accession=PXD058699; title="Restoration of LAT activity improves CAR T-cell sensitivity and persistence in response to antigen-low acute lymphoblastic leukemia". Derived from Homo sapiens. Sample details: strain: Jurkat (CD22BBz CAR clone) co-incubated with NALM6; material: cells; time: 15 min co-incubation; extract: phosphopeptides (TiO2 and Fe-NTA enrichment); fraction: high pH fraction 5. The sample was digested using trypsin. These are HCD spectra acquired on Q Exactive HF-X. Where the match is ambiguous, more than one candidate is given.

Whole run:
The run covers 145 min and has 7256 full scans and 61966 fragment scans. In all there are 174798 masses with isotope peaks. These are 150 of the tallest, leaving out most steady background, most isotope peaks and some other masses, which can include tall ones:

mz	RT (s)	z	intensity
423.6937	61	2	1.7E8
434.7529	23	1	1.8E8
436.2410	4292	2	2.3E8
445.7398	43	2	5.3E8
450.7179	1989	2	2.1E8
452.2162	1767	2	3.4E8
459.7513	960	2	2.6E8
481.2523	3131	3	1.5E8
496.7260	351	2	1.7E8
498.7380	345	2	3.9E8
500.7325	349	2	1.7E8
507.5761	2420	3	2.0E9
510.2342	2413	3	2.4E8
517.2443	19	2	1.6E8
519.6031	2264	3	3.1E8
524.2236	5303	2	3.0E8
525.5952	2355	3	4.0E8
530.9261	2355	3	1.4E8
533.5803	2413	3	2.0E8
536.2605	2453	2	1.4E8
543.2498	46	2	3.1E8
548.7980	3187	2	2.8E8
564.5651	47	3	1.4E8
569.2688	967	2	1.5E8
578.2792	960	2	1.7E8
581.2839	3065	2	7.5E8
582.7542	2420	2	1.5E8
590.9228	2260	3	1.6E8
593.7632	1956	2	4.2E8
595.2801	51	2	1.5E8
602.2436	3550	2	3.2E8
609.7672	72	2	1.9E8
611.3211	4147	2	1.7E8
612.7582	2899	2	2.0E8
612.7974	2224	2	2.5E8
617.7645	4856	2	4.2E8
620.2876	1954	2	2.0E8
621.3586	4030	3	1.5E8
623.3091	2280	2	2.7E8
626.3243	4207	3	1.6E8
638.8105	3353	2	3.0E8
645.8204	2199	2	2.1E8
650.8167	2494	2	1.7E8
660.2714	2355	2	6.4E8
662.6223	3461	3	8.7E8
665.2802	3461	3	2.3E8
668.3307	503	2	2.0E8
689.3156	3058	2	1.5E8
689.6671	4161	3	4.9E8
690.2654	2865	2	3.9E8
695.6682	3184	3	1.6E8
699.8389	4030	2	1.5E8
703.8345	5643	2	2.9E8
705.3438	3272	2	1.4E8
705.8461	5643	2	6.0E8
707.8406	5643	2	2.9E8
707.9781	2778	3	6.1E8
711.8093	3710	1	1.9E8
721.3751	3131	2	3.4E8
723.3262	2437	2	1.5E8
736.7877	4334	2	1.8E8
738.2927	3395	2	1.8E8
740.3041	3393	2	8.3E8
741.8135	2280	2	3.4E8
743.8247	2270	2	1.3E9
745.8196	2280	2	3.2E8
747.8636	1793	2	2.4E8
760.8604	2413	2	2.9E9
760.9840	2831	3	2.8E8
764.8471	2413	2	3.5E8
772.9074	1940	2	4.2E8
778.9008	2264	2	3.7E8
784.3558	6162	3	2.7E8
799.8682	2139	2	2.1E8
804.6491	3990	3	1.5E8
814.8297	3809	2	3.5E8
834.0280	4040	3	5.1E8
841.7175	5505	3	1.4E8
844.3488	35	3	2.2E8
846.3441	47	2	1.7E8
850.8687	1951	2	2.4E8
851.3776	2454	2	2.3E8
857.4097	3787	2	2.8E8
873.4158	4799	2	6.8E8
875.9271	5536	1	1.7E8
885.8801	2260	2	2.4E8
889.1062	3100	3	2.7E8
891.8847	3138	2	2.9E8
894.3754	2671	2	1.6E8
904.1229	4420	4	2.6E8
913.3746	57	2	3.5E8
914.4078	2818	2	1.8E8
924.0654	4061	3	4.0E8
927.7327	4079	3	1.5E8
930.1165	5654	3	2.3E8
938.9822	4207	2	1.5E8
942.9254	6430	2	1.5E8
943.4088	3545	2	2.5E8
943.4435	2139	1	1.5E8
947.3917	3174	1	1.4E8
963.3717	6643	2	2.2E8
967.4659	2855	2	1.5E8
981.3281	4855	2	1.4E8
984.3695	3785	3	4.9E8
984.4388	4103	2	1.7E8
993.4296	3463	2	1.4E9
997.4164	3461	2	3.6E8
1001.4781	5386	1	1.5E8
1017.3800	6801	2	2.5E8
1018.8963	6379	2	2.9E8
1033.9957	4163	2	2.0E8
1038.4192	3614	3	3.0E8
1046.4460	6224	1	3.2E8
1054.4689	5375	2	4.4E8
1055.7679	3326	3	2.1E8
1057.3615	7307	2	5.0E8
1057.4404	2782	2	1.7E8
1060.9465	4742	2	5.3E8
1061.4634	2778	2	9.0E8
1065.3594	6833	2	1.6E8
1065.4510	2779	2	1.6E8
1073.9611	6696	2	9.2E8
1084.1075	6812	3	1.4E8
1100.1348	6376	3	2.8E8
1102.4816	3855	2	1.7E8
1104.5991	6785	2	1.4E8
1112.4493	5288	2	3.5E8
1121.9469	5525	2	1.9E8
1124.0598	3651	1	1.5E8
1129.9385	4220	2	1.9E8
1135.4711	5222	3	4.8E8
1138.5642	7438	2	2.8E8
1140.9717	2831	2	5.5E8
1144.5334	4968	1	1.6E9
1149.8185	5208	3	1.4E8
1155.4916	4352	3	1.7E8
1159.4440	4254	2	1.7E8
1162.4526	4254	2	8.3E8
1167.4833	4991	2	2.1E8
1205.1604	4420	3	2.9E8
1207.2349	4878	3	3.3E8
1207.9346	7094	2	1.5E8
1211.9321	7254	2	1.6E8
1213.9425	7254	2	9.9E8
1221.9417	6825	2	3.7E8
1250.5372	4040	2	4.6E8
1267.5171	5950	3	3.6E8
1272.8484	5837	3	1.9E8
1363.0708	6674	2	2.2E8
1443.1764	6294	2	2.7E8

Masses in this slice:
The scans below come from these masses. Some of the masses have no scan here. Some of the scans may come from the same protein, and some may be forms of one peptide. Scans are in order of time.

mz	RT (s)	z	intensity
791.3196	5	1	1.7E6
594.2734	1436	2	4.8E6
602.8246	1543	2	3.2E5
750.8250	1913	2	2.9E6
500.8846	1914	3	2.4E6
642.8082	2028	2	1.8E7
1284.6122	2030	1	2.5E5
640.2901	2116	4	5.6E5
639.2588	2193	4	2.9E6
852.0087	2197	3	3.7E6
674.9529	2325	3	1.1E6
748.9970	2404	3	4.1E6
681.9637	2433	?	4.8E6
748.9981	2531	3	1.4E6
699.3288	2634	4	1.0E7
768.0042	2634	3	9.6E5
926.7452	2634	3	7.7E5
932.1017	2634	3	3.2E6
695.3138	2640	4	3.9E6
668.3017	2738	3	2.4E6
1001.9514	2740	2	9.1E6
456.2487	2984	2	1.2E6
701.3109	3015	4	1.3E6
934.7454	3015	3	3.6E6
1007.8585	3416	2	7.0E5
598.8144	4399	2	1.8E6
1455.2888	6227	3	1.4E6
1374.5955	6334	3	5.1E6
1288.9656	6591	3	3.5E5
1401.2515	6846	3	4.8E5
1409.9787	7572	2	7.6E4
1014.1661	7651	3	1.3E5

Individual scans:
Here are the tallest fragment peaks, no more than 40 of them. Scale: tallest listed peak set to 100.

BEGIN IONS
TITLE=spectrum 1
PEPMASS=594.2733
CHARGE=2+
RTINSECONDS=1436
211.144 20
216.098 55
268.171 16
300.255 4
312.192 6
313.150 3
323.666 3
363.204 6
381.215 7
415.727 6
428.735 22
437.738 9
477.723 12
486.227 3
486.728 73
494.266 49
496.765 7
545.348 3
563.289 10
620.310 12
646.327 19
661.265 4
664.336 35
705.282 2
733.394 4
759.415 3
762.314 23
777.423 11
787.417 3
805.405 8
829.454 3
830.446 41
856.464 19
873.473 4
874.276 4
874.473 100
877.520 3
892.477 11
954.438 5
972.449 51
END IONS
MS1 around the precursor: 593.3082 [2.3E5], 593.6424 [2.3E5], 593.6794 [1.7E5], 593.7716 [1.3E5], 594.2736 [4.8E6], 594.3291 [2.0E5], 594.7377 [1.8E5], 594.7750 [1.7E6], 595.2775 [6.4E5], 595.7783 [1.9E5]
Suggested sequence: SQPLTS(ph)PESR(+6), probability 0.99
Fragment matches: y2 (268.171), y4 (494.266), y5 (661.265), y6 (762.314), y8 (972.449), y8^2 (486.728), b2 (216.098), b3 (313.150), y5-H3PO4 (563.289), y6-H3PO4 (664.336), y7-H3PO4 (777.423), y8-H3PO4 (874.473), y8-H2O (954.438), y8-H3PO4^2 (437.738), y8-H2O^2 (477.723), internal PL (211.144), internal PLT (312.192), internal PLTS(ph)PE (705.282)

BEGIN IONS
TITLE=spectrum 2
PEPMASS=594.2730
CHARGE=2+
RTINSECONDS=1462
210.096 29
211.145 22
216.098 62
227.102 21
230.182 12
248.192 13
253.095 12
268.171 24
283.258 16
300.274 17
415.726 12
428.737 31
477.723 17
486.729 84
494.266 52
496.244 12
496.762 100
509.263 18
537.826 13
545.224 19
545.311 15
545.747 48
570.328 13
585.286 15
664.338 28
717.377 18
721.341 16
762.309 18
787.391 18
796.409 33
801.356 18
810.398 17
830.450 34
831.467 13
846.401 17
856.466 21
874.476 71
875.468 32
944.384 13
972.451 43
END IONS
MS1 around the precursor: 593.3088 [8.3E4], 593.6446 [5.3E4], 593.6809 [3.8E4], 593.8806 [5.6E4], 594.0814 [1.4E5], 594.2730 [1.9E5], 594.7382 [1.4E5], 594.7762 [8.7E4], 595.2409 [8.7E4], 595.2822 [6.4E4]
The same precursor as scan 1 and at about the same time. The peaks in common include scan 1's b2, y2, y4, y6, y8 and y8^2.
Suggested sequence: SQPLTS(ph)PESR(+6), probability 0.70; else SQPLT(ph)SPESR(+6), probability 0.20
Same sequence; the site is what is uncertain.
Fragment matches (best match): y2 (268.171), y4 (494.266), y6 (762.309), y8 (972.451), y8^2 (486.729), b2 (216.098), y6-H3PO4 (664.338), y8-H3PO4 (874.476), y8-H2O^2 (477.723)

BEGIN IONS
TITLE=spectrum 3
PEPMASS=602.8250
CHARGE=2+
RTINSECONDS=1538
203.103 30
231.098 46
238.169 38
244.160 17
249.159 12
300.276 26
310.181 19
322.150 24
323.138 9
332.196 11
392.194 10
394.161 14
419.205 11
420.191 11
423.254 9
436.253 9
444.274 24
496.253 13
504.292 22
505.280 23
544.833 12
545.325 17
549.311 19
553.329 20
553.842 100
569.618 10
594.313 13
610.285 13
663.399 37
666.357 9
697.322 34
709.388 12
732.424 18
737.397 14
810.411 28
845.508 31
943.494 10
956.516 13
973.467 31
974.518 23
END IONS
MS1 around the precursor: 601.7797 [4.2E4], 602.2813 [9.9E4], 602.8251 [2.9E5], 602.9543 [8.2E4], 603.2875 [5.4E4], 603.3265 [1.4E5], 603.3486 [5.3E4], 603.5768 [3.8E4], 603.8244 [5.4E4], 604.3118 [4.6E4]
Suggested sequence: K(+4)ELS(ph)PAGSISK(+4), probability 0.99
Fragment matches: y2 (238.169), y7 (663.399), y7^2 (332.196), y9 (943.494), y6-NH3 (549.311), y8-H3PO4 (732.424), y9-H3PO4 (845.508), y9-H3PO4^2 (423.254), b2-H2O (244.160), b4-H3PO4 (444.274), b10-H3PO4 (956.516), precursor-H3PO4^2 (553.842), precursor-NH3^2 (594.313)

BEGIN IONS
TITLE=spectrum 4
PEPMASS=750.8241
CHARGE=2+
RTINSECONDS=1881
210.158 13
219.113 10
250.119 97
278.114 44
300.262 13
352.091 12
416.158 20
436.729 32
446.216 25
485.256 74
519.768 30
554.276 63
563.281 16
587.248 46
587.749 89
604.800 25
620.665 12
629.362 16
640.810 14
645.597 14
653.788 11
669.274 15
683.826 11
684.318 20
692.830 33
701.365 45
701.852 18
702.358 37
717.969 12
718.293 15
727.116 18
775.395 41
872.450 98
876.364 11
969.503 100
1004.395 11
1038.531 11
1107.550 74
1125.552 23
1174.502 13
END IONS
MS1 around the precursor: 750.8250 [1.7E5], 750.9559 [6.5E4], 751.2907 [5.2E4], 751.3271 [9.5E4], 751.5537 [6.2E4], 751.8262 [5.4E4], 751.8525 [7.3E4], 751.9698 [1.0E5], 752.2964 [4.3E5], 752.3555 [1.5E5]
Suggested sequence: NYSS(ph)PPPC(cam)HLSR(+6), probability 0.80
Fragment matches: y6 (775.395), y7 (872.450), y7^2 (436.729), y8 (969.503), y8^2 (485.256), b2 (278.114), y9-H3PO4 (1038.531), y9-H3PO4^2 (519.768), y10-H3PO4 (1125.552), y10-H3PO4^2 (563.281), a2 (250.119), internal SS(ph)P (352.091)

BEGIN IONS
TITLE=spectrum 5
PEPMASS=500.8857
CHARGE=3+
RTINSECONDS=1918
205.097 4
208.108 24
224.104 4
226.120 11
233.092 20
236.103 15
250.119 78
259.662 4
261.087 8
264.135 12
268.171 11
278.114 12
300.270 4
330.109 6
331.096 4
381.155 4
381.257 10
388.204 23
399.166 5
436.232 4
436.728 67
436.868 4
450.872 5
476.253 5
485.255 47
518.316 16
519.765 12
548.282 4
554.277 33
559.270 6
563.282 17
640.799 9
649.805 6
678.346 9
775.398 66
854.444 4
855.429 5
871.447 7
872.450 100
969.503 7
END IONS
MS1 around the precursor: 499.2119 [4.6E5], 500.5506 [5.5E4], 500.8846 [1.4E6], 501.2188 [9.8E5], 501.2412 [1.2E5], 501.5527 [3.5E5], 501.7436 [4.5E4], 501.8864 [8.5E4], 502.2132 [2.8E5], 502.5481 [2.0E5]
Suggested sequence: NYSS(ph)PPPC(cam)HLSR(+6), probability 0.95
Fragment matches: y2 (268.171), y3 (381.257), y4 (518.316), y4^2 (259.662), y5 (678.346), y6 (775.398), y6^2 (388.204), y7 (872.450), y7^2 (436.728), y8 (969.503), y8^2 (485.255), b2 (278.114), y7-H2O (854.444), y7-NH3 (855.429), y8-H2O^2 (476.253), y9-H3PO4^2 (519.765), y10-H3PO4^2 (563.282), b2-NH3 (261.087), a2 (250.119)

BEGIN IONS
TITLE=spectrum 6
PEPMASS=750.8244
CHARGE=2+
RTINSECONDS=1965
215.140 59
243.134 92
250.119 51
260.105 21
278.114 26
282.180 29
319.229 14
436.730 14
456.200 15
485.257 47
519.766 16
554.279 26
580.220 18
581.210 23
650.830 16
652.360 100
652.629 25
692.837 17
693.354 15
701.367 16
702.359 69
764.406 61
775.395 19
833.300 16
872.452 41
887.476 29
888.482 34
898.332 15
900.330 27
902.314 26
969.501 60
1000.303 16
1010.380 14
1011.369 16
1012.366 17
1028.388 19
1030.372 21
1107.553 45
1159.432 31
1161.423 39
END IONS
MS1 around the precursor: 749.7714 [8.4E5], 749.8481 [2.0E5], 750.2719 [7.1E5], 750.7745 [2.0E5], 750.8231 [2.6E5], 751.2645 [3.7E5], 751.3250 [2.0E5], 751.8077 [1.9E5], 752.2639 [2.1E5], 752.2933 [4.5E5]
Same neutral mass as scan 5, in a different charge state. Shared peaks include scan 5's b2, y6, y7, y7^2, y8 and y8^2.
Suggested sequence: NYSS(ph)PPPC(cam)HLSR(+6), probability 0.65
Fragment matches: y6 (775.395), y7 (872.452), y7^2 (436.730), y8 (969.501), y8^2 (485.257), b2 (278.114), y9-H3PO4^2 (519.766), b2-H2O (260.105), a2 (250.119)

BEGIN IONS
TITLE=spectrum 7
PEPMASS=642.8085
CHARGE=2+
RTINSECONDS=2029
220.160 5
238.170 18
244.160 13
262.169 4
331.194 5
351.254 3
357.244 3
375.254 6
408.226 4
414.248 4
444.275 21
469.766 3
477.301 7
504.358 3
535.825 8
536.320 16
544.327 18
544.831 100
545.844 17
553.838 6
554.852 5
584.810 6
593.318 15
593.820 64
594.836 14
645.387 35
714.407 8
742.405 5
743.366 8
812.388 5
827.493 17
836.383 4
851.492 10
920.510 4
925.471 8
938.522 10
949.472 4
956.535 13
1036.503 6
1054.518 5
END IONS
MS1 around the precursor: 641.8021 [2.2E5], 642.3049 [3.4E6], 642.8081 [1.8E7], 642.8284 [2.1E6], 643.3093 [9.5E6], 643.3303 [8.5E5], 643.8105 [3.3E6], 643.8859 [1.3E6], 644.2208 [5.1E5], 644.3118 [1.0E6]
Suggested sequence: K(+4)ELS(ph)PAGS(ph)ISK(+4), probability 0.99
Fragment matches: y2 (238.170), y3 (351.254), y7 (743.366), b2 (262.169), b3 (375.254), y2-H2O (220.160), y5-H3PO4 (477.301), y7-H3PO4 (645.387), y8-H3PO4 (812.388), y9-H3PO4 (925.471), y10-H3PO4 (1054.518), b2-H2O (244.160), b3-H2O (357.244), b4-H3PO4 (444.275), b8-H3PO4 (836.383), b9-H3PO4 (949.472), b10-H3PO4 (1036.503), precursor-H3PO4^2 (593.820)

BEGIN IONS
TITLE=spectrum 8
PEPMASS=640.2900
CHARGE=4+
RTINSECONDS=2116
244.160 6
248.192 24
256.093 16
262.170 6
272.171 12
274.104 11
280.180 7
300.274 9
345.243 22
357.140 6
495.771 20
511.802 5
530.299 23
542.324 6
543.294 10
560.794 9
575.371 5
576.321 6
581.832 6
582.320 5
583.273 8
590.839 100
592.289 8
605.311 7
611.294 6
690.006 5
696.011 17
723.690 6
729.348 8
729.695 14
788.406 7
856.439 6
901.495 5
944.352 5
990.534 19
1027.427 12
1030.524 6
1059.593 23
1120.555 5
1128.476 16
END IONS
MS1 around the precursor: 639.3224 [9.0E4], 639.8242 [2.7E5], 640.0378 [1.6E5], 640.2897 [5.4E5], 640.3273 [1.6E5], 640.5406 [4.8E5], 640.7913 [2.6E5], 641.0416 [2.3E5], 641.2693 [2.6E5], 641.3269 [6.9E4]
Suggested sequence: GSETGSETHESDLAPSDK(+4)EAPT(ph)PK(+4), probability 0.40; else GSETGSETHESDLAPS(ph)DK(+4)EAPTPK(+4), probability 0.10
Same sequence; the site is what is uncertain.
Fragment matches (best match): y2 (248.192), b3 (274.104), y10-H3PO4 (1059.593), y10-H3PO4^2 (530.299), y16-H3PO4^2 (856.439), b3-H2O (256.093), b4-H2O (357.140)

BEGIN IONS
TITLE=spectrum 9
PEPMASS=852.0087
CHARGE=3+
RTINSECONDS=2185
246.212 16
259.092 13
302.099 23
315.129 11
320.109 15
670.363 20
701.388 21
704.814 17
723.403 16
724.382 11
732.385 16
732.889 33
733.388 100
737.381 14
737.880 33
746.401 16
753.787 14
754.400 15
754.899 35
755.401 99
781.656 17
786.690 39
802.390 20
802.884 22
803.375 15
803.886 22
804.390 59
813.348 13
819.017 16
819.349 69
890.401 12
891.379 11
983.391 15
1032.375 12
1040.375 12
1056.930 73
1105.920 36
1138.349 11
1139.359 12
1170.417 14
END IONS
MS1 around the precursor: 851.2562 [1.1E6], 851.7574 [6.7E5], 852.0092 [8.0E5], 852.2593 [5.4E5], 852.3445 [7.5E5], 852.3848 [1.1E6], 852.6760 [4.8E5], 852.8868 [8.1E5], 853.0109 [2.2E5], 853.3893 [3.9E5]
Suggested sequence: LK(+4)FS(ph)DEEDGR(+6)DS(ph)DEEGAEGHR(+6), probability 0.90
Fragment matches: y8 (890.401), b2 (246.212), y13-H3PO4^2 (704.814), y16-H3PO4^2 (891.379), y18-H3PO4^2 (1032.375), y19-H3PO4^2 (1105.920), precursor-H3PO4^3 (819.349)

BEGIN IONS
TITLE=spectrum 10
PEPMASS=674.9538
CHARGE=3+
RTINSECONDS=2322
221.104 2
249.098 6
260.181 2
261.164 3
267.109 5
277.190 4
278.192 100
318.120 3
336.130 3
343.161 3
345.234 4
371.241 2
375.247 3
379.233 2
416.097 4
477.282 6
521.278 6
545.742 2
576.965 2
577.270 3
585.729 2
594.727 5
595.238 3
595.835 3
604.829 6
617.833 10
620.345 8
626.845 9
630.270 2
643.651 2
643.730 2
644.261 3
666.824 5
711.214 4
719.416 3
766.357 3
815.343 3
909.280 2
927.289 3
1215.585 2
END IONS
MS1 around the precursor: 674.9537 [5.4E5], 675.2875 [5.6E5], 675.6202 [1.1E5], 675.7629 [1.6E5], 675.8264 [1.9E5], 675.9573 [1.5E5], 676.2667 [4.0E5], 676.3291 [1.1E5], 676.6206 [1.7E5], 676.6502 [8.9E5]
Suggested sequence: EHS(ph)PSES(ph)EK(+4)EVVGADPR(+6), probability 0.50; else EHS(ph)PS(ph)ESEK(+4)EVVGADPR(+6), probability 0.35
Same sequence; the site is what is uncertain.
Fragment matches (best match): y2 (278.192), y5 (521.278), y6 (620.345), y7 (719.416), b2 (267.109), y2-H2O (260.181), y2-NH3 (261.164), b2-H2O (249.098), b3-H3PO4 (336.130), b3-H2O (416.097), internal VGAD (343.161)

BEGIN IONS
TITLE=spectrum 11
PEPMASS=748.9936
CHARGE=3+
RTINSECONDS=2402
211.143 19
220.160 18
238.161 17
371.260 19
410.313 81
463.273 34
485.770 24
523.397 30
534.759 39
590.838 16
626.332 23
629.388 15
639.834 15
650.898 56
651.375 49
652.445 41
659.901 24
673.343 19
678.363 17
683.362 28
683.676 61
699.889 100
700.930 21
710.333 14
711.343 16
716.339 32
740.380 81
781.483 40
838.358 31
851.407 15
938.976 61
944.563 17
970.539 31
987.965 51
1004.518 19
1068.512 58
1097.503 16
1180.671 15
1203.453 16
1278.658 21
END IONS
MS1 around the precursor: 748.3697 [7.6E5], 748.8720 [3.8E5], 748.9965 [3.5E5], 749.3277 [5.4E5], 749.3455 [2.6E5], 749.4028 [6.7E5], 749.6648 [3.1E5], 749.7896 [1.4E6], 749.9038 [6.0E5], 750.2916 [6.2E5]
Suggested sequence: TAS(ph)ETR(+6)S(ph)EGSEYEEIPK(+4)R(+6), probability 0.25; else TAS(ph)ETR(+6)SEGS(ph)EYEEIPK(+4)R(+6), probability 0.20; else TASETR(+6)S(ph)EGS(ph)EYEEIPK(+4)R(+6), probability 0.15; else TASET(ph)R(+6)S(ph)EGSEYEEIPK(+4)R(+6), probability 0.10
Same sequence; the site is what is uncertain.
Fragment matches (best match): y3 (410.313), y4 (523.397), y5 (652.445), y6 (781.483), y16-H3PO4^2 (987.965), precursor-H3PO4^3 (716.339)

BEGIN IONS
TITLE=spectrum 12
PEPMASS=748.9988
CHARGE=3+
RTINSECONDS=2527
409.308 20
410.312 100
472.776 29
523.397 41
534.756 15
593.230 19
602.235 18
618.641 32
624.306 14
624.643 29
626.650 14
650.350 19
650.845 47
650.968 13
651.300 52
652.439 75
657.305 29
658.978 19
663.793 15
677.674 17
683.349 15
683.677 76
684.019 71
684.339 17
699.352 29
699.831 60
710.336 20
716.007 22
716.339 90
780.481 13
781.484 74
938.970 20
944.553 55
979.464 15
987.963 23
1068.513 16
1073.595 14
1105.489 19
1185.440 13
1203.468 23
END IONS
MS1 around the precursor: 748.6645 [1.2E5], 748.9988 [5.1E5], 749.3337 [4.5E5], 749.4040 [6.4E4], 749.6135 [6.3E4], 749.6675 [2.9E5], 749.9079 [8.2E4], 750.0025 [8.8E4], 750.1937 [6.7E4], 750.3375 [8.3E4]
Suggested sequence: TAS(ph)ETR(+6)S(ph)EGSEYEEIPK(+4)R(+6), probability 0.20; else TAS(ph)ETR(+6)SEGS(ph)EYEEIPK(+4)R(+6), probability 0.20; else TASETR(+6)S(ph)EGS(ph)EYEEIPK(+4)R(+6), probability 0.15; else TASET(ph)R(+6)S(ph)EGSEYEEIPK(+4)R(+6), probability 0.10
Same sequence; the site is what is uncertain.
Fragment matches (best match): y3 (410.312), y4 (523.397), y5 (652.439), y6 (781.484), y7 (944.553), y7^2 (472.776), y8 (1073.595), y16-H3PO4^2 (987.963), b11-H3PO4 (1203.468), b11-H3PO4^2 (602.235), precursor-H3PO4^3 (716.339)

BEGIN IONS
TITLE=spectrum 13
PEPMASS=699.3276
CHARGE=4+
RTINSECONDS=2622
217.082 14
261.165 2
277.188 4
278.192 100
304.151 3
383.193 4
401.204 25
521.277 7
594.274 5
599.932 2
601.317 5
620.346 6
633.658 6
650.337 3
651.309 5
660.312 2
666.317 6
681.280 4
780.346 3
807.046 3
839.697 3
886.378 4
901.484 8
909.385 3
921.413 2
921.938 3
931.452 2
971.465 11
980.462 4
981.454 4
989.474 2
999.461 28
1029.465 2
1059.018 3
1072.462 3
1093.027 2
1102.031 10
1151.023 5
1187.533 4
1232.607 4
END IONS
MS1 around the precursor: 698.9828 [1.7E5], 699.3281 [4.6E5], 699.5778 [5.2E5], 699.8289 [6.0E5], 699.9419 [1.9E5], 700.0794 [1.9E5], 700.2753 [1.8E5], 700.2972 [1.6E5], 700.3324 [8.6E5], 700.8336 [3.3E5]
Suggested sequence: SESGTDLR(+6)EHS(ph)PSESEK(+4)EVVGADPR(+6), probability 0.80
Fragment matches: y2 (278.192), y5 (521.277), y6 (620.346), b2 (217.082), b9 (981.454), y2-NH3 (261.165), b11-H3PO4 (1187.533), b11-H3PO4^2 (594.274)

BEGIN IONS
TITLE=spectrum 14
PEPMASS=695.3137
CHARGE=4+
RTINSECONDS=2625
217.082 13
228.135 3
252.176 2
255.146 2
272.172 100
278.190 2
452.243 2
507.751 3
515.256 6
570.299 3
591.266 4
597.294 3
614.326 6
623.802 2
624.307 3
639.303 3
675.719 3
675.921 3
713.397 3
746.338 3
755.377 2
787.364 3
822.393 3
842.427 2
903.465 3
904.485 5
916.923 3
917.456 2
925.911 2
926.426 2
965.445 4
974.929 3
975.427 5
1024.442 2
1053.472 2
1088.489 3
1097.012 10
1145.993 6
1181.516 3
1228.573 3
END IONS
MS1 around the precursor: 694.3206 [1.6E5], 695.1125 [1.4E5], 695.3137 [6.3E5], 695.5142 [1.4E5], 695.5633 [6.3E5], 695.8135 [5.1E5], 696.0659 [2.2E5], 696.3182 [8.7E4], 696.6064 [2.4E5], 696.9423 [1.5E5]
Suggested sequence: SESGTDLREHS(ph)PSESEKEVVGADPR, probability 0.70; else SES(ph)GTDLREHSPSESEKEVVGADPR, probability 0.10
Same sequence; the site is what is uncertain.
Fragment matches (best match): y2 (272.172), y5 (515.256), y6 (614.326), y7 (713.397), y8 (842.427), b2 (217.082), b9 (975.427), y2-NH3 (255.146), y6-NH3 (597.294), b11-H3PO4 (1181.516), b11-H3PO4^2 (591.266), internal VGA (228.135)

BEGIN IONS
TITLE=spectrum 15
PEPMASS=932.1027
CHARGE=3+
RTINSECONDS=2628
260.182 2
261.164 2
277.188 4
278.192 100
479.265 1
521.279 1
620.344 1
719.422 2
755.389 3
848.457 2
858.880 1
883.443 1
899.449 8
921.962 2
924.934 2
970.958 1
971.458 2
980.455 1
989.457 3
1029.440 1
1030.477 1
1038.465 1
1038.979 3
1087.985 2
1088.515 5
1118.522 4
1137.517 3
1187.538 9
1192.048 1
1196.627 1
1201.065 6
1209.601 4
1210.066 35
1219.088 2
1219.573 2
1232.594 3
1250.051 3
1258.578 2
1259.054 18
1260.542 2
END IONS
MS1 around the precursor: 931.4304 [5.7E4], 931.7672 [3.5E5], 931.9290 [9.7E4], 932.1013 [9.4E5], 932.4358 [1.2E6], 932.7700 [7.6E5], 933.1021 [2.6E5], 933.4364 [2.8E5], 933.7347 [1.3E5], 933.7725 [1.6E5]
Suggested sequence: SESGTDLR(+6)EHS(ph)PSESEK(+4)EVVGADPR(+6), probability 0.75; else SESGTDLR(+6)EHSPSES(ph)EK(+4)EVVGADPR(+6), probability 0.05
Same sequence; the site is what is uncertain.
Fragment matches (best match): y2 (278.192), y5 (521.279), y6 (620.344), y7 (719.422), y8 (848.457), y14^2 (755.389), b10 (1118.522), b19^2 (1087.985), b20^2 (1137.517), b23^2 (1259.054), y2-H2O (260.182), y2-NH3 (261.164), b11-H3PO4 (1187.538), b16-H3PO4^2 (858.880), b17-H3PO4^2 (924.934), b18-H3PO4^2 (989.457), b18-H2O^2 (1029.440), b19-H3PO4^2 (1038.979), b20-H3PO4^2 (1088.515), b23-H3PO4^2 (1210.066), b23-H2O^2 (1250.051), b24-H3PO4^2 (1258.578), precursor-H3PO4^3 (899.449)

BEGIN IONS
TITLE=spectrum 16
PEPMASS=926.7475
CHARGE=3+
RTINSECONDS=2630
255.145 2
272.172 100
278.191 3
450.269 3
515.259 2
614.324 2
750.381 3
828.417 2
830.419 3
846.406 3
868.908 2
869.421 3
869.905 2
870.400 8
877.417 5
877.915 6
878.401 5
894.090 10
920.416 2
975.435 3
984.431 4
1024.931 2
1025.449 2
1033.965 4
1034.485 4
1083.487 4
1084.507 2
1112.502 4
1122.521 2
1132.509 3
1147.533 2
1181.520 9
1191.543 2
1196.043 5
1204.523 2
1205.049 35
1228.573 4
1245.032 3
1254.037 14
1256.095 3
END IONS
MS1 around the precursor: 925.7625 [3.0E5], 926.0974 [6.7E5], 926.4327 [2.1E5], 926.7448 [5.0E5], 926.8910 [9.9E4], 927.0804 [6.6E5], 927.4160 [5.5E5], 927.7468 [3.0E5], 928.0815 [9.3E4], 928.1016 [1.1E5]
Suggested sequence: SESGTDLREHS(ph)PSESEKEVVGADPR, probability 0.75; else SESGTDLREHSPSES(ph)EKEVVGADPR, probability 0.10; else SESGTDLREHSPS(ph)ESEKEVVGADPR, probability 0.05
Same sequence; the site is what is uncertain.
Fragment matches (best match): y2 (272.172), y5 (515.259), y6 (614.324), y14^2 (750.381), b8 (846.406), b9 (975.435), b10 (1112.502), b20^2 (1132.509), b23^2 (1254.037), y2-NH3 (255.145), b11-H3PO4 (1181.520), b18-H3PO4^2 (984.431), b19-H3PO4^2 (1033.965), b20-H3PO4^2 (1083.487), b22-H3PO4^2 (1147.533), b23-H3PO4^2 (1205.049), b23-H2O^2 (1245.032), a10 (1084.507), precursor-H3PO4^3 (894.090)

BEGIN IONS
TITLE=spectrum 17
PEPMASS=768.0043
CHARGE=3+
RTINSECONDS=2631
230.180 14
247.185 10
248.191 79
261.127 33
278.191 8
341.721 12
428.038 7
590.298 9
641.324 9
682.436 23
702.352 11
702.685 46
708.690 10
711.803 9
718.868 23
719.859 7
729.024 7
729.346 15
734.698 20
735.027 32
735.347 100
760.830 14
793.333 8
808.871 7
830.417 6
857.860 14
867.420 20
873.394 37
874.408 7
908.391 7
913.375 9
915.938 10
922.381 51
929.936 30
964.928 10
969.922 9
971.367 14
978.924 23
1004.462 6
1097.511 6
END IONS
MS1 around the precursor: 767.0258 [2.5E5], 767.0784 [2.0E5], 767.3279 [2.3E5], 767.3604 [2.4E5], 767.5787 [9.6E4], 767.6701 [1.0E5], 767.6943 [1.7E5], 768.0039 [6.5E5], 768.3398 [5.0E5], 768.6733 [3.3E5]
Suggested sequence: GR(+6)TAS(ph)ETR(+6)SEGS(ph)EYEEIPK(+4), probability 0.15; else GR(+6)TAS(ph)ETR(+6)S(ph)EGSEYEEIPK(+4), probability 0.15; else GR(+6)TASETR(+6)S(ph)EGS(ph)EYEEIPK(+4), probability 0.10; else GR(+6)T(ph)ASETR(+6)SEGS(ph)EYEEIPK(+4), probability 0.10
Same sequence; the site is what is uncertain.
Fragment matches (best match): y2 (248.191), b16^2 (971.367), y2-H2O (230.180), b6-H3PO4 (590.298), b13-H3PO4^2 (711.803), b14-H3PO4^2 (793.333), b15-H3PO4^2 (857.860), b16-H3PO4^2 (922.381), b17-H3PO4^2 (978.924), precursor-H3PO4^3 (735.347)

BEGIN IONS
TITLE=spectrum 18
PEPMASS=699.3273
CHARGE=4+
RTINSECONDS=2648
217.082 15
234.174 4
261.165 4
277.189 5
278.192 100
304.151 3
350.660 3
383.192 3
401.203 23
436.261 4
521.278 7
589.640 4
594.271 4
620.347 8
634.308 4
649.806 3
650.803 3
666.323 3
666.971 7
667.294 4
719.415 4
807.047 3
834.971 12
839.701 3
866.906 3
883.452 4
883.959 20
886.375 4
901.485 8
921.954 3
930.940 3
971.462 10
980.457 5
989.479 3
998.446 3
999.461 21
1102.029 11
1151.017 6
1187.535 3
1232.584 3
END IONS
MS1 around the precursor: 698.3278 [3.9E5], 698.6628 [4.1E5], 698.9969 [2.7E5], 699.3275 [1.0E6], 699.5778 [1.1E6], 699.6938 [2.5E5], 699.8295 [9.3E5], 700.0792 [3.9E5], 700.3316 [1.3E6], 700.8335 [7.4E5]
Suggested sequence: SESGTDLR(+6)EHS(ph)PSESEK(+4)EVVGADPR(+6), probability 0.65; else SES(ph)GTDLR(+6)EHSPSESEK(+4)EVVGADPR(+6), probability 0.10; else SESGT(ph)DLR(+6)EHSPSESEK(+4)EVVGADPR(+6), probability 0.05
Same sequence; the site is what is uncertain.
Fragment matches (best match): y2 (278.192), y5 (521.278), y6 (620.347), y7 (719.415), b2 (217.082), b23^3 (839.701), y2-NH3 (261.165), b11-H3PO4 (1187.535), b11-H3PO4^2 (594.271)

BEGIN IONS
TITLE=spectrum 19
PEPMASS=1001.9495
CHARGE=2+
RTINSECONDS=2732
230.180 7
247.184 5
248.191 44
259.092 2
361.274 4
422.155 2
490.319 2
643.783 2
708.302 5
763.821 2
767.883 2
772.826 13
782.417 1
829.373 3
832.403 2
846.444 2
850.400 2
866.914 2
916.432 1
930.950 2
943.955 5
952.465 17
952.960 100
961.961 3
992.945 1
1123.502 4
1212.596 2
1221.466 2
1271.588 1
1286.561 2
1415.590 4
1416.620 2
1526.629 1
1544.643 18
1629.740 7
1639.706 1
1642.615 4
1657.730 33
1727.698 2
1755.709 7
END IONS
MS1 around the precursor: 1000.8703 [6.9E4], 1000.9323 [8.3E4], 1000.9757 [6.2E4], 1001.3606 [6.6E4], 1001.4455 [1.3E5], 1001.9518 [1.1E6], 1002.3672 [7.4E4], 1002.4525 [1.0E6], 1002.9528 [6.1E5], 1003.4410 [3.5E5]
Suggested sequence: TAS(ph)ETR(+6)SEGSEYEEIPK(+4), probability 0.85; else T(ph)ASETR(+6)SEGSEYEEIPK(+4), probability 0.10
Same sequence; the site is what is uncertain.
Fragment matches (best match): y2 (248.191), y3 (361.274), y4 (490.319), y6 (782.417), y11 (1271.588), y13^2 (767.883), y14^2 (832.403), b11 (1221.466), b14 (1642.615), b15 (1755.709), y2-H2O (230.180), y15-H3PO4^2 (866.914), b8-H3PO4 (850.400), b11-H3PO4 (1123.502), b12-H3PO4 (1286.561), b12-H3PO4^2 (643.783), b13-H3PO4 (1415.590), b13-H3PO4^2 (708.302), b14-H3PO4 (1544.643), b14-H3PO4^2 (772.826), b15-H3PO4 (1657.730), b15-H3PO4^2 (829.373), a15 (1727.698), precursor-H3PO4^2 (952.960), precursor-H2O^2 (992.945), internal EE (259.092), internal EYE (422.155)

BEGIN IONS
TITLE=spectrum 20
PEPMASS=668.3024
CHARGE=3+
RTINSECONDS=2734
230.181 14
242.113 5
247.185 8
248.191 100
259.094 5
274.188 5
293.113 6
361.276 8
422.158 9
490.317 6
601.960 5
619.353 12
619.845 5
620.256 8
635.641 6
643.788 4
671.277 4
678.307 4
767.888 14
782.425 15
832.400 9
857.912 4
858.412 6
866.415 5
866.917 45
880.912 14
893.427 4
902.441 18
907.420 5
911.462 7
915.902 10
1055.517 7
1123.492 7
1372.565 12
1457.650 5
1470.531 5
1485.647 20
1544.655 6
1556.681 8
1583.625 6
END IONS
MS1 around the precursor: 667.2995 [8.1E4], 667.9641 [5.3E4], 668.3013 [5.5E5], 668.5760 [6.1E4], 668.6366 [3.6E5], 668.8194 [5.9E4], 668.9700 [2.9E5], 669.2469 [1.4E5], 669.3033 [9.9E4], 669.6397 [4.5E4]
The same neutral mass as scan 19, in a different charge state and at about the same time. Recurring here: scan 19's y2, y3, y4, y6, y13^2 and y14^2.
Suggested sequence: TAS(ph)ETR(+6)SEGSEYEEIPK(+4), probability 0.95
Fragment matches: y2 (248.191), y3 (361.276), y4 (490.317), y5 (619.353), y6 (782.425), y7 (911.462), y9 (1055.517), y13^2 (767.888), y14^2 (832.400), y15^2 (915.902), y2-H2O (230.181), y15-H3PO4^2 (866.917), y16-H3PO4^2 (902.441), b3-H3PO4 (242.113), b9-H3PO4 (907.420), b11-H3PO4 (1123.492), b12-H3PO4^2 (643.788), b14-H3PO4 (1544.655), precursor-H3PO4^3 (635.641), internal EE (259.094), internal EY (293.113), internal EYE (422.158)

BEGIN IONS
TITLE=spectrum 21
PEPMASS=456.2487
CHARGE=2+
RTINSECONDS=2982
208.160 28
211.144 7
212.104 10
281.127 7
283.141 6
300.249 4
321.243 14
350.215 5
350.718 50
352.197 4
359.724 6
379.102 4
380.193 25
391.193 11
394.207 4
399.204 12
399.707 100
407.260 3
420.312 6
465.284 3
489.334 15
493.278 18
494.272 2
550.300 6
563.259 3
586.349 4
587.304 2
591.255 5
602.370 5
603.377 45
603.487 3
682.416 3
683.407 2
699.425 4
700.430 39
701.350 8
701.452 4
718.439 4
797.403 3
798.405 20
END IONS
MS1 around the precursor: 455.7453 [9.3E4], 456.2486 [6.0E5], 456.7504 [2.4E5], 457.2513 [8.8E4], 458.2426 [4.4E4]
Suggested sequence: LPNS(ph)VLGK(+4), probability 0.99
Fragment matches: y2 (208.160), y3 (321.243), y4 (420.312), y5 (587.304), y6 (701.350), y7 (798.405), y7^2 (399.707), b2 (211.144), b5 (591.255), y5-H3PO4 (489.334), y6-H3PO4 (603.377), y7-H3PO4 (700.430), y7-H3PO4^2 (350.718), y7-NH3^2 (391.193), b4-H3PO4 (394.207), b5-H3PO4 (493.278), a5 (563.259), precursor-H3PO4^2 (407.260), internal PN (212.104), internal PNS(ph) (379.102)

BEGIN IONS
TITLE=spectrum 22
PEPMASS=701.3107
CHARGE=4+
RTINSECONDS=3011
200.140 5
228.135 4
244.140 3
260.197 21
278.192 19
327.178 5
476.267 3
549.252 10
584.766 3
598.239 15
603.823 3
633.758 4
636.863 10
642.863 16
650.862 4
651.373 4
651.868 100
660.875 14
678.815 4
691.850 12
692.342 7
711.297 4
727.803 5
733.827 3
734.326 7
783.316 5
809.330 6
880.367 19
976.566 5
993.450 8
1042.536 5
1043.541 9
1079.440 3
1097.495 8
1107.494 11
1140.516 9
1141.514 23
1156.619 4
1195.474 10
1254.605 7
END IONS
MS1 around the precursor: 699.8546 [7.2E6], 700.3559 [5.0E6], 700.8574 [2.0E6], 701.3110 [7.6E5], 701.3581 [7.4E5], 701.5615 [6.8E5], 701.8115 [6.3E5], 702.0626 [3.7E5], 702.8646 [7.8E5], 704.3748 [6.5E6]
Suggested sequence: K(+4)EC(cam)EEEAINIQSTAPEEEHES(ph)PR(+6), probability 0.90
Fragment matches: y2 (278.192), y5 (711.297), y9 (1195.474), y9^2 (598.239), y10^2 (633.758), y12^2 (727.803), b6 (809.330), b7 (880.367), b8 (993.450), b9 (1107.494), y9-H3PO4 (1097.495), y9-H3PO4^2 (549.252), y10-H3PO4^2 (584.766), y12-H3PO4^2 (678.815), y13-NH3^2 (783.316)

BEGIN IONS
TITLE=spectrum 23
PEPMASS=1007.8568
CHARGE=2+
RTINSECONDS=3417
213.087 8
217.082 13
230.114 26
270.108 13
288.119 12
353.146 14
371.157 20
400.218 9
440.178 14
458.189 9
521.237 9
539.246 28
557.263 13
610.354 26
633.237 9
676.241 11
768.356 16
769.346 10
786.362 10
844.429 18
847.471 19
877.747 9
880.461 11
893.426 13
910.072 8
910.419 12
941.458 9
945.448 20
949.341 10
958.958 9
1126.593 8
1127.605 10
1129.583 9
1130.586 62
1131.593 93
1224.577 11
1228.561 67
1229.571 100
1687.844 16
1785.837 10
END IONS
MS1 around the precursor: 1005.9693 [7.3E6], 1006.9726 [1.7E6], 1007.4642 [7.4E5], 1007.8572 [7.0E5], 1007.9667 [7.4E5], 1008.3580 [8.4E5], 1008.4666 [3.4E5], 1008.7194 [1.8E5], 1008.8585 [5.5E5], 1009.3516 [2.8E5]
Suggested sequence: SGAM(ox)S(ph)PM(ox)SWNSDASTSEAS, probability 0.25; else S(ph)GAM(ox)SPM(ox)SWNSDASTSEAS, probability 0.10; else SGAM(ox)SPM(ox)SWNSDASTS(ph)EAS, probability 0.05; else SGAM(ox)SPM(ox)SWNSDAS(ph)TSEAS, probability 0.05
Same sequence; the site is what is uncertain.
Fragment matches (best match): y3-H2O (288.119), b7-H3PO4 (676.241), b9-H3PO4 (949.341)

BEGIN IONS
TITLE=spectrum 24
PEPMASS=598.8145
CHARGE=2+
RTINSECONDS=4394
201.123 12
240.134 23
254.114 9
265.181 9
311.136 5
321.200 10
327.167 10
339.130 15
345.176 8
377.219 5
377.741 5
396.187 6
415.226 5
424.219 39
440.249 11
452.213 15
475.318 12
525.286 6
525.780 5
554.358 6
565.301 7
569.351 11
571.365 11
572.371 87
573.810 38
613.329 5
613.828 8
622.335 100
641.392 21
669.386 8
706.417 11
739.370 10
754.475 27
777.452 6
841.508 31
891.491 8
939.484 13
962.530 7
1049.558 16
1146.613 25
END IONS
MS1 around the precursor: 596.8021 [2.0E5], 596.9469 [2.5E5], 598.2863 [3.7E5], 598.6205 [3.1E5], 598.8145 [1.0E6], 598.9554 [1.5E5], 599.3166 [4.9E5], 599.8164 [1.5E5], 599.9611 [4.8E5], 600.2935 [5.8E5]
Suggested sequence: GSLSLS(ph)PPLNK(+4), probability 0.99
Fragment matches: y2 (265.181), y4 (475.318), y5 (572.371), y6 (739.370), y8 (939.484), b4 (345.176), y6-H3PO4 (641.392), y6-H3PO4^2 (321.200), y7-H3PO4 (754.475), y7-H3PO4^2 (377.741), y8-H3PO4 (841.508), b3-H2O (240.134), b4-H2O (327.167), b5-H2O (440.249), internal SL (201.123)

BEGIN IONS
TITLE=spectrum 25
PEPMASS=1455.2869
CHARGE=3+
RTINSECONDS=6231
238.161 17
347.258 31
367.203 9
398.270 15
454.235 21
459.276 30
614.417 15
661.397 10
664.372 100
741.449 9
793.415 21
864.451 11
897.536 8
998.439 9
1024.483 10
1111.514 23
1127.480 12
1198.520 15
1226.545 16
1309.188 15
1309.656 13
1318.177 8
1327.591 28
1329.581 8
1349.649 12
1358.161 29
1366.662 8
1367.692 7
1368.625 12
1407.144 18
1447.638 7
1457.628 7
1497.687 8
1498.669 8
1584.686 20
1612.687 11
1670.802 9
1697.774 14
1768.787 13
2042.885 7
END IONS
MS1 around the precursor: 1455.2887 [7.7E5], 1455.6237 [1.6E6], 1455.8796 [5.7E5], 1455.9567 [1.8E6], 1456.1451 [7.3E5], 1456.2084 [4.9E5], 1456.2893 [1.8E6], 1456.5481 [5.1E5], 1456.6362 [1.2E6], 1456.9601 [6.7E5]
Suggested sequence: R(+6)NLS(ph)PSQEEAGLEDGVSGEIS(ph)DTELEQTDSC(cam)AEPLSEGR(+6), probability 0.55; else R(+6)NLS(ph)PSQEEAGLEDGVS(ph)GEISDTELEQTDSC(cam)AEPLSEGR(+6), probability 0.30; else R(+6)NLS(ph)PSQEEAGLEDGVSGEISDT(ph)ELEQTDSC(cam)AEPLSEGR(+6), probability 0.05
Same sequence; the site is what is uncertain.
Fragment matches (best match): y2 (238.161), y3 (367.203), y4 (454.235), y6 (664.372), y7 (793.415), y8 (864.451), y9 (1024.483), y10 (1111.514), y11 (1226.545), y12 (1327.591), y14 (1584.686), y15 (1697.774), y18 (2042.885), b8 (998.439), b9 (1127.480), b10 (1198.520), b12 (1368.625), b14 (1612.687), b16 (1768.787), b4-H3PO4 (459.276), b16-H3PO4 (1670.802)

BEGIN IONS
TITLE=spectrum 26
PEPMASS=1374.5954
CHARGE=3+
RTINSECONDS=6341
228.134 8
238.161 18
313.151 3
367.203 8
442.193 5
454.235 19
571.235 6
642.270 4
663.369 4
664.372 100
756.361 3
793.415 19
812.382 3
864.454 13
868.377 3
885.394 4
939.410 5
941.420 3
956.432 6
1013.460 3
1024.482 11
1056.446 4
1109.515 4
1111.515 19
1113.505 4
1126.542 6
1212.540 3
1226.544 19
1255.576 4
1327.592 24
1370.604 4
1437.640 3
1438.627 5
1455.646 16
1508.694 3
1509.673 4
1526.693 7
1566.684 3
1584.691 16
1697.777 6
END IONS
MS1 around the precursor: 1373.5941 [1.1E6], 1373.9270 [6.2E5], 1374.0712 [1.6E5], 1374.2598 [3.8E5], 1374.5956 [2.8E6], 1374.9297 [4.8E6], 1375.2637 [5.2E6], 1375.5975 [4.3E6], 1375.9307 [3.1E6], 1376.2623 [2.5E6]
Suggested sequence: NLSPSQEEAGLEDGVSGEIS(ph)DTELEQTDSC(cam)AEPLSEGR(+6), probability 0.60; else NLSPSQEEAGLEDGVS(ph)GEISDTELEQTDSC(cam)AEPLSEGR(+6), probability 0.20; else NLSPSQEEAGLEDGVSGEISDT(ph)ELEQTDSC(cam)AEPLSEGR(+6), probability 0.15
Same sequence; the site is what is uncertain.
Fragment matches (best match): y2 (238.161), y3 (367.203), y4 (454.235), y6 (664.372), y7 (793.415), y8 (864.454), y9 (1024.482), y10 (1111.515), y11 (1226.544), y12 (1327.592), y13 (1455.646), y14 (1584.691), y15 (1697.777), b2 (228.134), b8 (885.394), b9 (956.432), b10 (1013.460), b11 (1126.542), b12 (1255.576), b13 (1370.604), b15 (1526.693), y13-H2O (1437.640), y13-NH3 (1438.627), y14-H2O (1566.684), b8-NH3 (868.377), b9-NH3 (939.410), b11-NH3 (1109.515), b15-H2O (1508.694), b15-NH3 (1509.673), internal PSQ (313.151), internal PSQE (442.193), internal PSQEE (571.235), internal PSQEEA (642.270)

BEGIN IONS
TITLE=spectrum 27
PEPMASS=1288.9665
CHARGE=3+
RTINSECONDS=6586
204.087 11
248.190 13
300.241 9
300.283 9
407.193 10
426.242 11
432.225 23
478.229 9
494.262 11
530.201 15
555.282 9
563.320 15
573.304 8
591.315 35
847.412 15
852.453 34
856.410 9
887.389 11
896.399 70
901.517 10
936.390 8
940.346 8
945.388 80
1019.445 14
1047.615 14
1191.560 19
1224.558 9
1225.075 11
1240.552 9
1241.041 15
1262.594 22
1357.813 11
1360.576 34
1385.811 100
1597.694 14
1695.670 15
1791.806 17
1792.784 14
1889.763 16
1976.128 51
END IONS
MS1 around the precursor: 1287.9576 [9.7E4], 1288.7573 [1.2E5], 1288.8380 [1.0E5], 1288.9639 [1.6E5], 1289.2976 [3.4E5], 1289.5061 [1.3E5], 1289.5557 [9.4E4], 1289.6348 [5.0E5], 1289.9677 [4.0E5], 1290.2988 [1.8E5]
Suggested sequence: K(+4)PPGTPPPSALPLGAPPPDALPPGPT(ph)PEDS(ph)PSLETGSR(+6), probability 0.60
Fragment matches: y4 (426.242), y5 (555.282), y8 (852.453), y9 (1019.445), y12 (1360.576), y15 (1695.670), y17 (1889.763), y17^2 (945.388), y23^2 (1240.552), b11 (1047.615), b15 (1385.811), b21 (1976.128), y12-H3PO4 (1262.594), y15-H3PO4 (1597.694), y17-H3PO4 (1791.806), y17-H3PO4^2 (896.399), y17-H2O^2 (936.390), y23-H3PO4^2 (1191.560), a15 (1357.813), internal PPPD (407.193), internal PPPDA (478.229), internal PPDAL (494.262), internal PPGPT(ph) (530.201), internal PPPSAL (563.320), internal PPPDAL (591.315)

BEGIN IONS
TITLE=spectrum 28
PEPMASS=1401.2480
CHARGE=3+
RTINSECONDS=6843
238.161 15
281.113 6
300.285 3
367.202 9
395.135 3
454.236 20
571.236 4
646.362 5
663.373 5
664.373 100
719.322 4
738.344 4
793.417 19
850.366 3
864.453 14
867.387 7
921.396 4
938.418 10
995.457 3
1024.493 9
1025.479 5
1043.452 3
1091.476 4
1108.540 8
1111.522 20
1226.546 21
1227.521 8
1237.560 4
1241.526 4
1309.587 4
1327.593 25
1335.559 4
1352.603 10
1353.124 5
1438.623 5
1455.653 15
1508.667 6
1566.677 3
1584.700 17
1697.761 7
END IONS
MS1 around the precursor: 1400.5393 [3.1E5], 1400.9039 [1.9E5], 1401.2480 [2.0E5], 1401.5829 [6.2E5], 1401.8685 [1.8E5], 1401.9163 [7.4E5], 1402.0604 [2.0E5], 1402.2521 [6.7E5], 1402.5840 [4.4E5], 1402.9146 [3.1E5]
Suggested sequence: NLS(ph)PSQEEAGLEDGVSGEIS(ph)DTELEQTDSC(cam)AEPLSEGR(+6), probability 0.45; else NLS(ph)PSQEEAGLEDGVS(ph)GEISDTELEQTDSC(cam)AEPLSEGR(+6), probability 0.35; else NLS(ph)PSQEEAGLEDGVSGEISDT(ph)ELEQTDSC(cam)AEPLSEGR(+6), probability 0.15
Same sequence; the site is what is uncertain.
Fragment matches (best match): y2 (238.161), y3 (367.202), y4 (454.236), y6 (664.373), y7 (793.417), y8 (864.453), y9 (1024.493), y10 (1111.522), y11 (1226.546), y12 (1327.593), y13 (1455.653), y14 (1584.700), y15 (1697.761), b3 (395.135), b12 (1335.559), y6-H2O (646.362), y12-H2O (1309.587), y13-NH3 (1438.623), y13-H2O^2 (719.322), y14-H2O (1566.677), b7-H3PO4 (738.344), b8-H3PO4 (867.387), b9-H3PO4 (938.418), b10-H3PO4 (995.457), b11-H3PO4 (1108.540), b12-H3PO4 (1237.560), b13-H3PO4 (1352.603), internal PSQEE (571.236)

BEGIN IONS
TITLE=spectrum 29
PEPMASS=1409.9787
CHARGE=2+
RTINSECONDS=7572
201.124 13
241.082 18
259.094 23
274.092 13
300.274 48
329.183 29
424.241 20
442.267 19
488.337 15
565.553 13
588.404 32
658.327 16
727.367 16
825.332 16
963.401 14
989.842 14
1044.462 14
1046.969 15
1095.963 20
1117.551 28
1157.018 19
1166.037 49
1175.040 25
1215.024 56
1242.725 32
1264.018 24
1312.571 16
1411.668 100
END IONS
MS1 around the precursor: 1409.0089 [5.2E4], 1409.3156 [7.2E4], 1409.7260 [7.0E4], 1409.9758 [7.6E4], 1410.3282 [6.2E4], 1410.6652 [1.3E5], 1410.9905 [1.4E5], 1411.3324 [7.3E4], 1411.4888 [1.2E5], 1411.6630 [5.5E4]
Suggested sequence: unknown

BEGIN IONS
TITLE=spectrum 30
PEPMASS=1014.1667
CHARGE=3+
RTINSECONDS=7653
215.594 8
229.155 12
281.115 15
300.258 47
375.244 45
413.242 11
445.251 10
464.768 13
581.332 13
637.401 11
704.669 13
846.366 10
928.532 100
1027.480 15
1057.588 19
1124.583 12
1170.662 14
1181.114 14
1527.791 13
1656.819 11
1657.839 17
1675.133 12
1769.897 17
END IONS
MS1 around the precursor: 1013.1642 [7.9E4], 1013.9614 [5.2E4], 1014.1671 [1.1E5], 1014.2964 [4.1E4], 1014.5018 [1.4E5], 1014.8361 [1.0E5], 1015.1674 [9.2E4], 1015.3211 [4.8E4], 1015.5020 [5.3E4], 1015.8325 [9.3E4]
Suggested sequence: VQS(ph)GLDLFSMLLEQNDLEPGHTELLR(+6), probability 0.90
Fragment matches: y5 (637.401), y8 (928.532), y8^2 (464.768), y9 (1057.588), y10 (1170.662), y13 (1527.791), y14 (1656.819), y15 (1769.897), y19^2 (1124.583), y20^2 (1181.114), b15-H3PO4 (1657.839), internal SMLL (445.251)

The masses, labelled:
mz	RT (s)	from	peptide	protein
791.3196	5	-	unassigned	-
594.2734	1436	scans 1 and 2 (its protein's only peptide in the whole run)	SQPLTS(ph)PESR(+6)	UTRN (rests on one peptide)
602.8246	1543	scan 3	K(+4)ELS(ph)PAGSISK(+4)	PARN
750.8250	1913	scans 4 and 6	NYSS(ph)PPPC(cam)HLSR(+6) (uncertain)	NFX1, if the peptide is right
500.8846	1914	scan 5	NYSS(ph)PPPC(cam)HLSR(+6)	NFX1
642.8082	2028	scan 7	K(+4)ELS(ph)PAGS(ph)ISK(+4)	PARN
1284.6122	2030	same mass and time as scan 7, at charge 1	K(+4)ELS(ph)PAGS(ph)ISK(+4)	PARN
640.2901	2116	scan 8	GSETGSETHESDLAPSDK(+4)EAPT(ph)PK(+4) (only a guess)	PRRC2A, if the peptide is right
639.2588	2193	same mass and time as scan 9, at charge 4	LK(+4)FS(ph)DEEDGR(+6)DS(ph)DEEGAEGHR(+6)	PRRC2A
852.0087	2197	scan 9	LK(+4)FS(ph)DEEDGR(+6)DS(ph)DEEGAEGHR(+6)	PRRC2A
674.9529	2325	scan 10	EHS(ph)PSES(ph)EK(+4)EVVGADPR(+6) (site uncertain)	NFX1
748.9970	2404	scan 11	TAS(ph)ETR(+6)S(ph)EGSEYEEIPK(+4)R(+6) (only a guess)	PRRC2A, if the peptide is right
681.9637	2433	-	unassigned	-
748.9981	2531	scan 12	TAS(ph)ETR(+6)S(ph)EGSEYEEIPK(+4)R(+6) (only a guess)	PRRC2A, if the peptide is right
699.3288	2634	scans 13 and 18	SESGTDLR(+6)EHS(ph)PSESEK(+4)EVVGADPR(+6) (uncertain)	NFX1, if the peptide is right
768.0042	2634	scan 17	GR(+6)TAS(ph)ETR(+6)SEGS(ph)EYEEIPK(+4) (only a guess)	PRRC2A, if the peptide is right
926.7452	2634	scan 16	SESGTDLREHS(ph)PSESEKEVVGADPR (site uncertain)	NFX1
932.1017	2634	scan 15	SESGTDLR(+6)EHS(ph)PSESEK(+4)EVVGADPR(+6) (uncertain)	NFX1, if the peptide is right
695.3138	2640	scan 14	SESGTDLREHS(ph)PSESEKEVVGADPR (uncertain)	NFX1, if the peptide is right
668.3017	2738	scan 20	TAS(ph)ETR(+6)SEGSEYEEIPK(+4)	PRRC2A
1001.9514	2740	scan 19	TAS(ph)ETR(+6)SEGSEYEEIPK(+4) (site uncertain)	PRRC2A
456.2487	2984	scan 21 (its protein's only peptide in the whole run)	LPNS(ph)VLGK(+4)	EHD3 (or a close relative) (rests on one peptide)
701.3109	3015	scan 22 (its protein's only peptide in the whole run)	K(+4)EC(cam)EEEAINIQSTAPEEEHES(ph)PR(+6)	UTRN (rests on one peptide)
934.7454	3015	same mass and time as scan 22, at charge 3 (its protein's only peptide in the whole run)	K(+4)EC(cam)EEEAINIQSTAPEEEHES(ph)PR(+6)	UTRN (rests on one peptide)
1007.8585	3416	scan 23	SGAM(ox)S(ph)PM(ox)SWNSDASTSEAS (only a guess)	FADD, if the peptide is right
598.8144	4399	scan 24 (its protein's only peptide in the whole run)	GSLSLS(ph)PPLNK(+4)	IFT22 (rests on one peptide)
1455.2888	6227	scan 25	R(+6)NLS(ph)PSQEEAGLEDGVSGEIS(ph)DTELEQTDSC(cam)AEPLSEGR(+6) (site uncertain)	PARN
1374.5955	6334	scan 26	NLSPSQEEAGLEDGVSGEIS(ph)DTELEQTDSC(cam)AEPLSEGR(+6) (site uncertain)	PARN
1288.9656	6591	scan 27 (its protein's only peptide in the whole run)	K(+4)PPGTPPPSALPLGAPPPDALPPGPT(ph)PEDS(ph)PSLETGSR(+6) (uncertain)	GORASP1, if the peptide is right (rests on one peptide)
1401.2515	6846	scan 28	NLS(ph)PSQEEAGLEDGVSGEIS(ph)DTELEQTDSC(cam)AEPLSEGR(+6) (site uncertain)	PARN
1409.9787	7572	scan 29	unassigned	-
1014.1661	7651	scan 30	VQS(ph)GLDLFSMLLEQNDLEPGHTELLR(+6)	FADD

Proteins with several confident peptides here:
- Scans 1, 2 and 22: 2 peptides of Utrophin (UTRN, P46939). These scans cover residues 275-297 and 1400-1409 of its 3433 residues.
- Scans 3, 7, 25, 26 and 28: 3 peptides of Poly(A)-specific ribonuclease PARN (PARN, O95453). These scans cover residues 567-605 and 616-626 of its 639 residues.
- Scans 5, 10, 16 and 18: 3 peptides of Transcriptional repressor NF-X1 (NFX1, Q12986). These scans cover residues 47-58 and 140-164 of its 1120 residues. Scans 4, 6, 13, 14 and 15 may belong here too.
- Scans 9, 19 and 20: 2 peptides of Protein PRRC2A (PRRC2A, P48634). These scans cover residues 339-359 and 1083-1099 of its 2157 residues. Scans 8, 11, 12 and 17 may belong here too.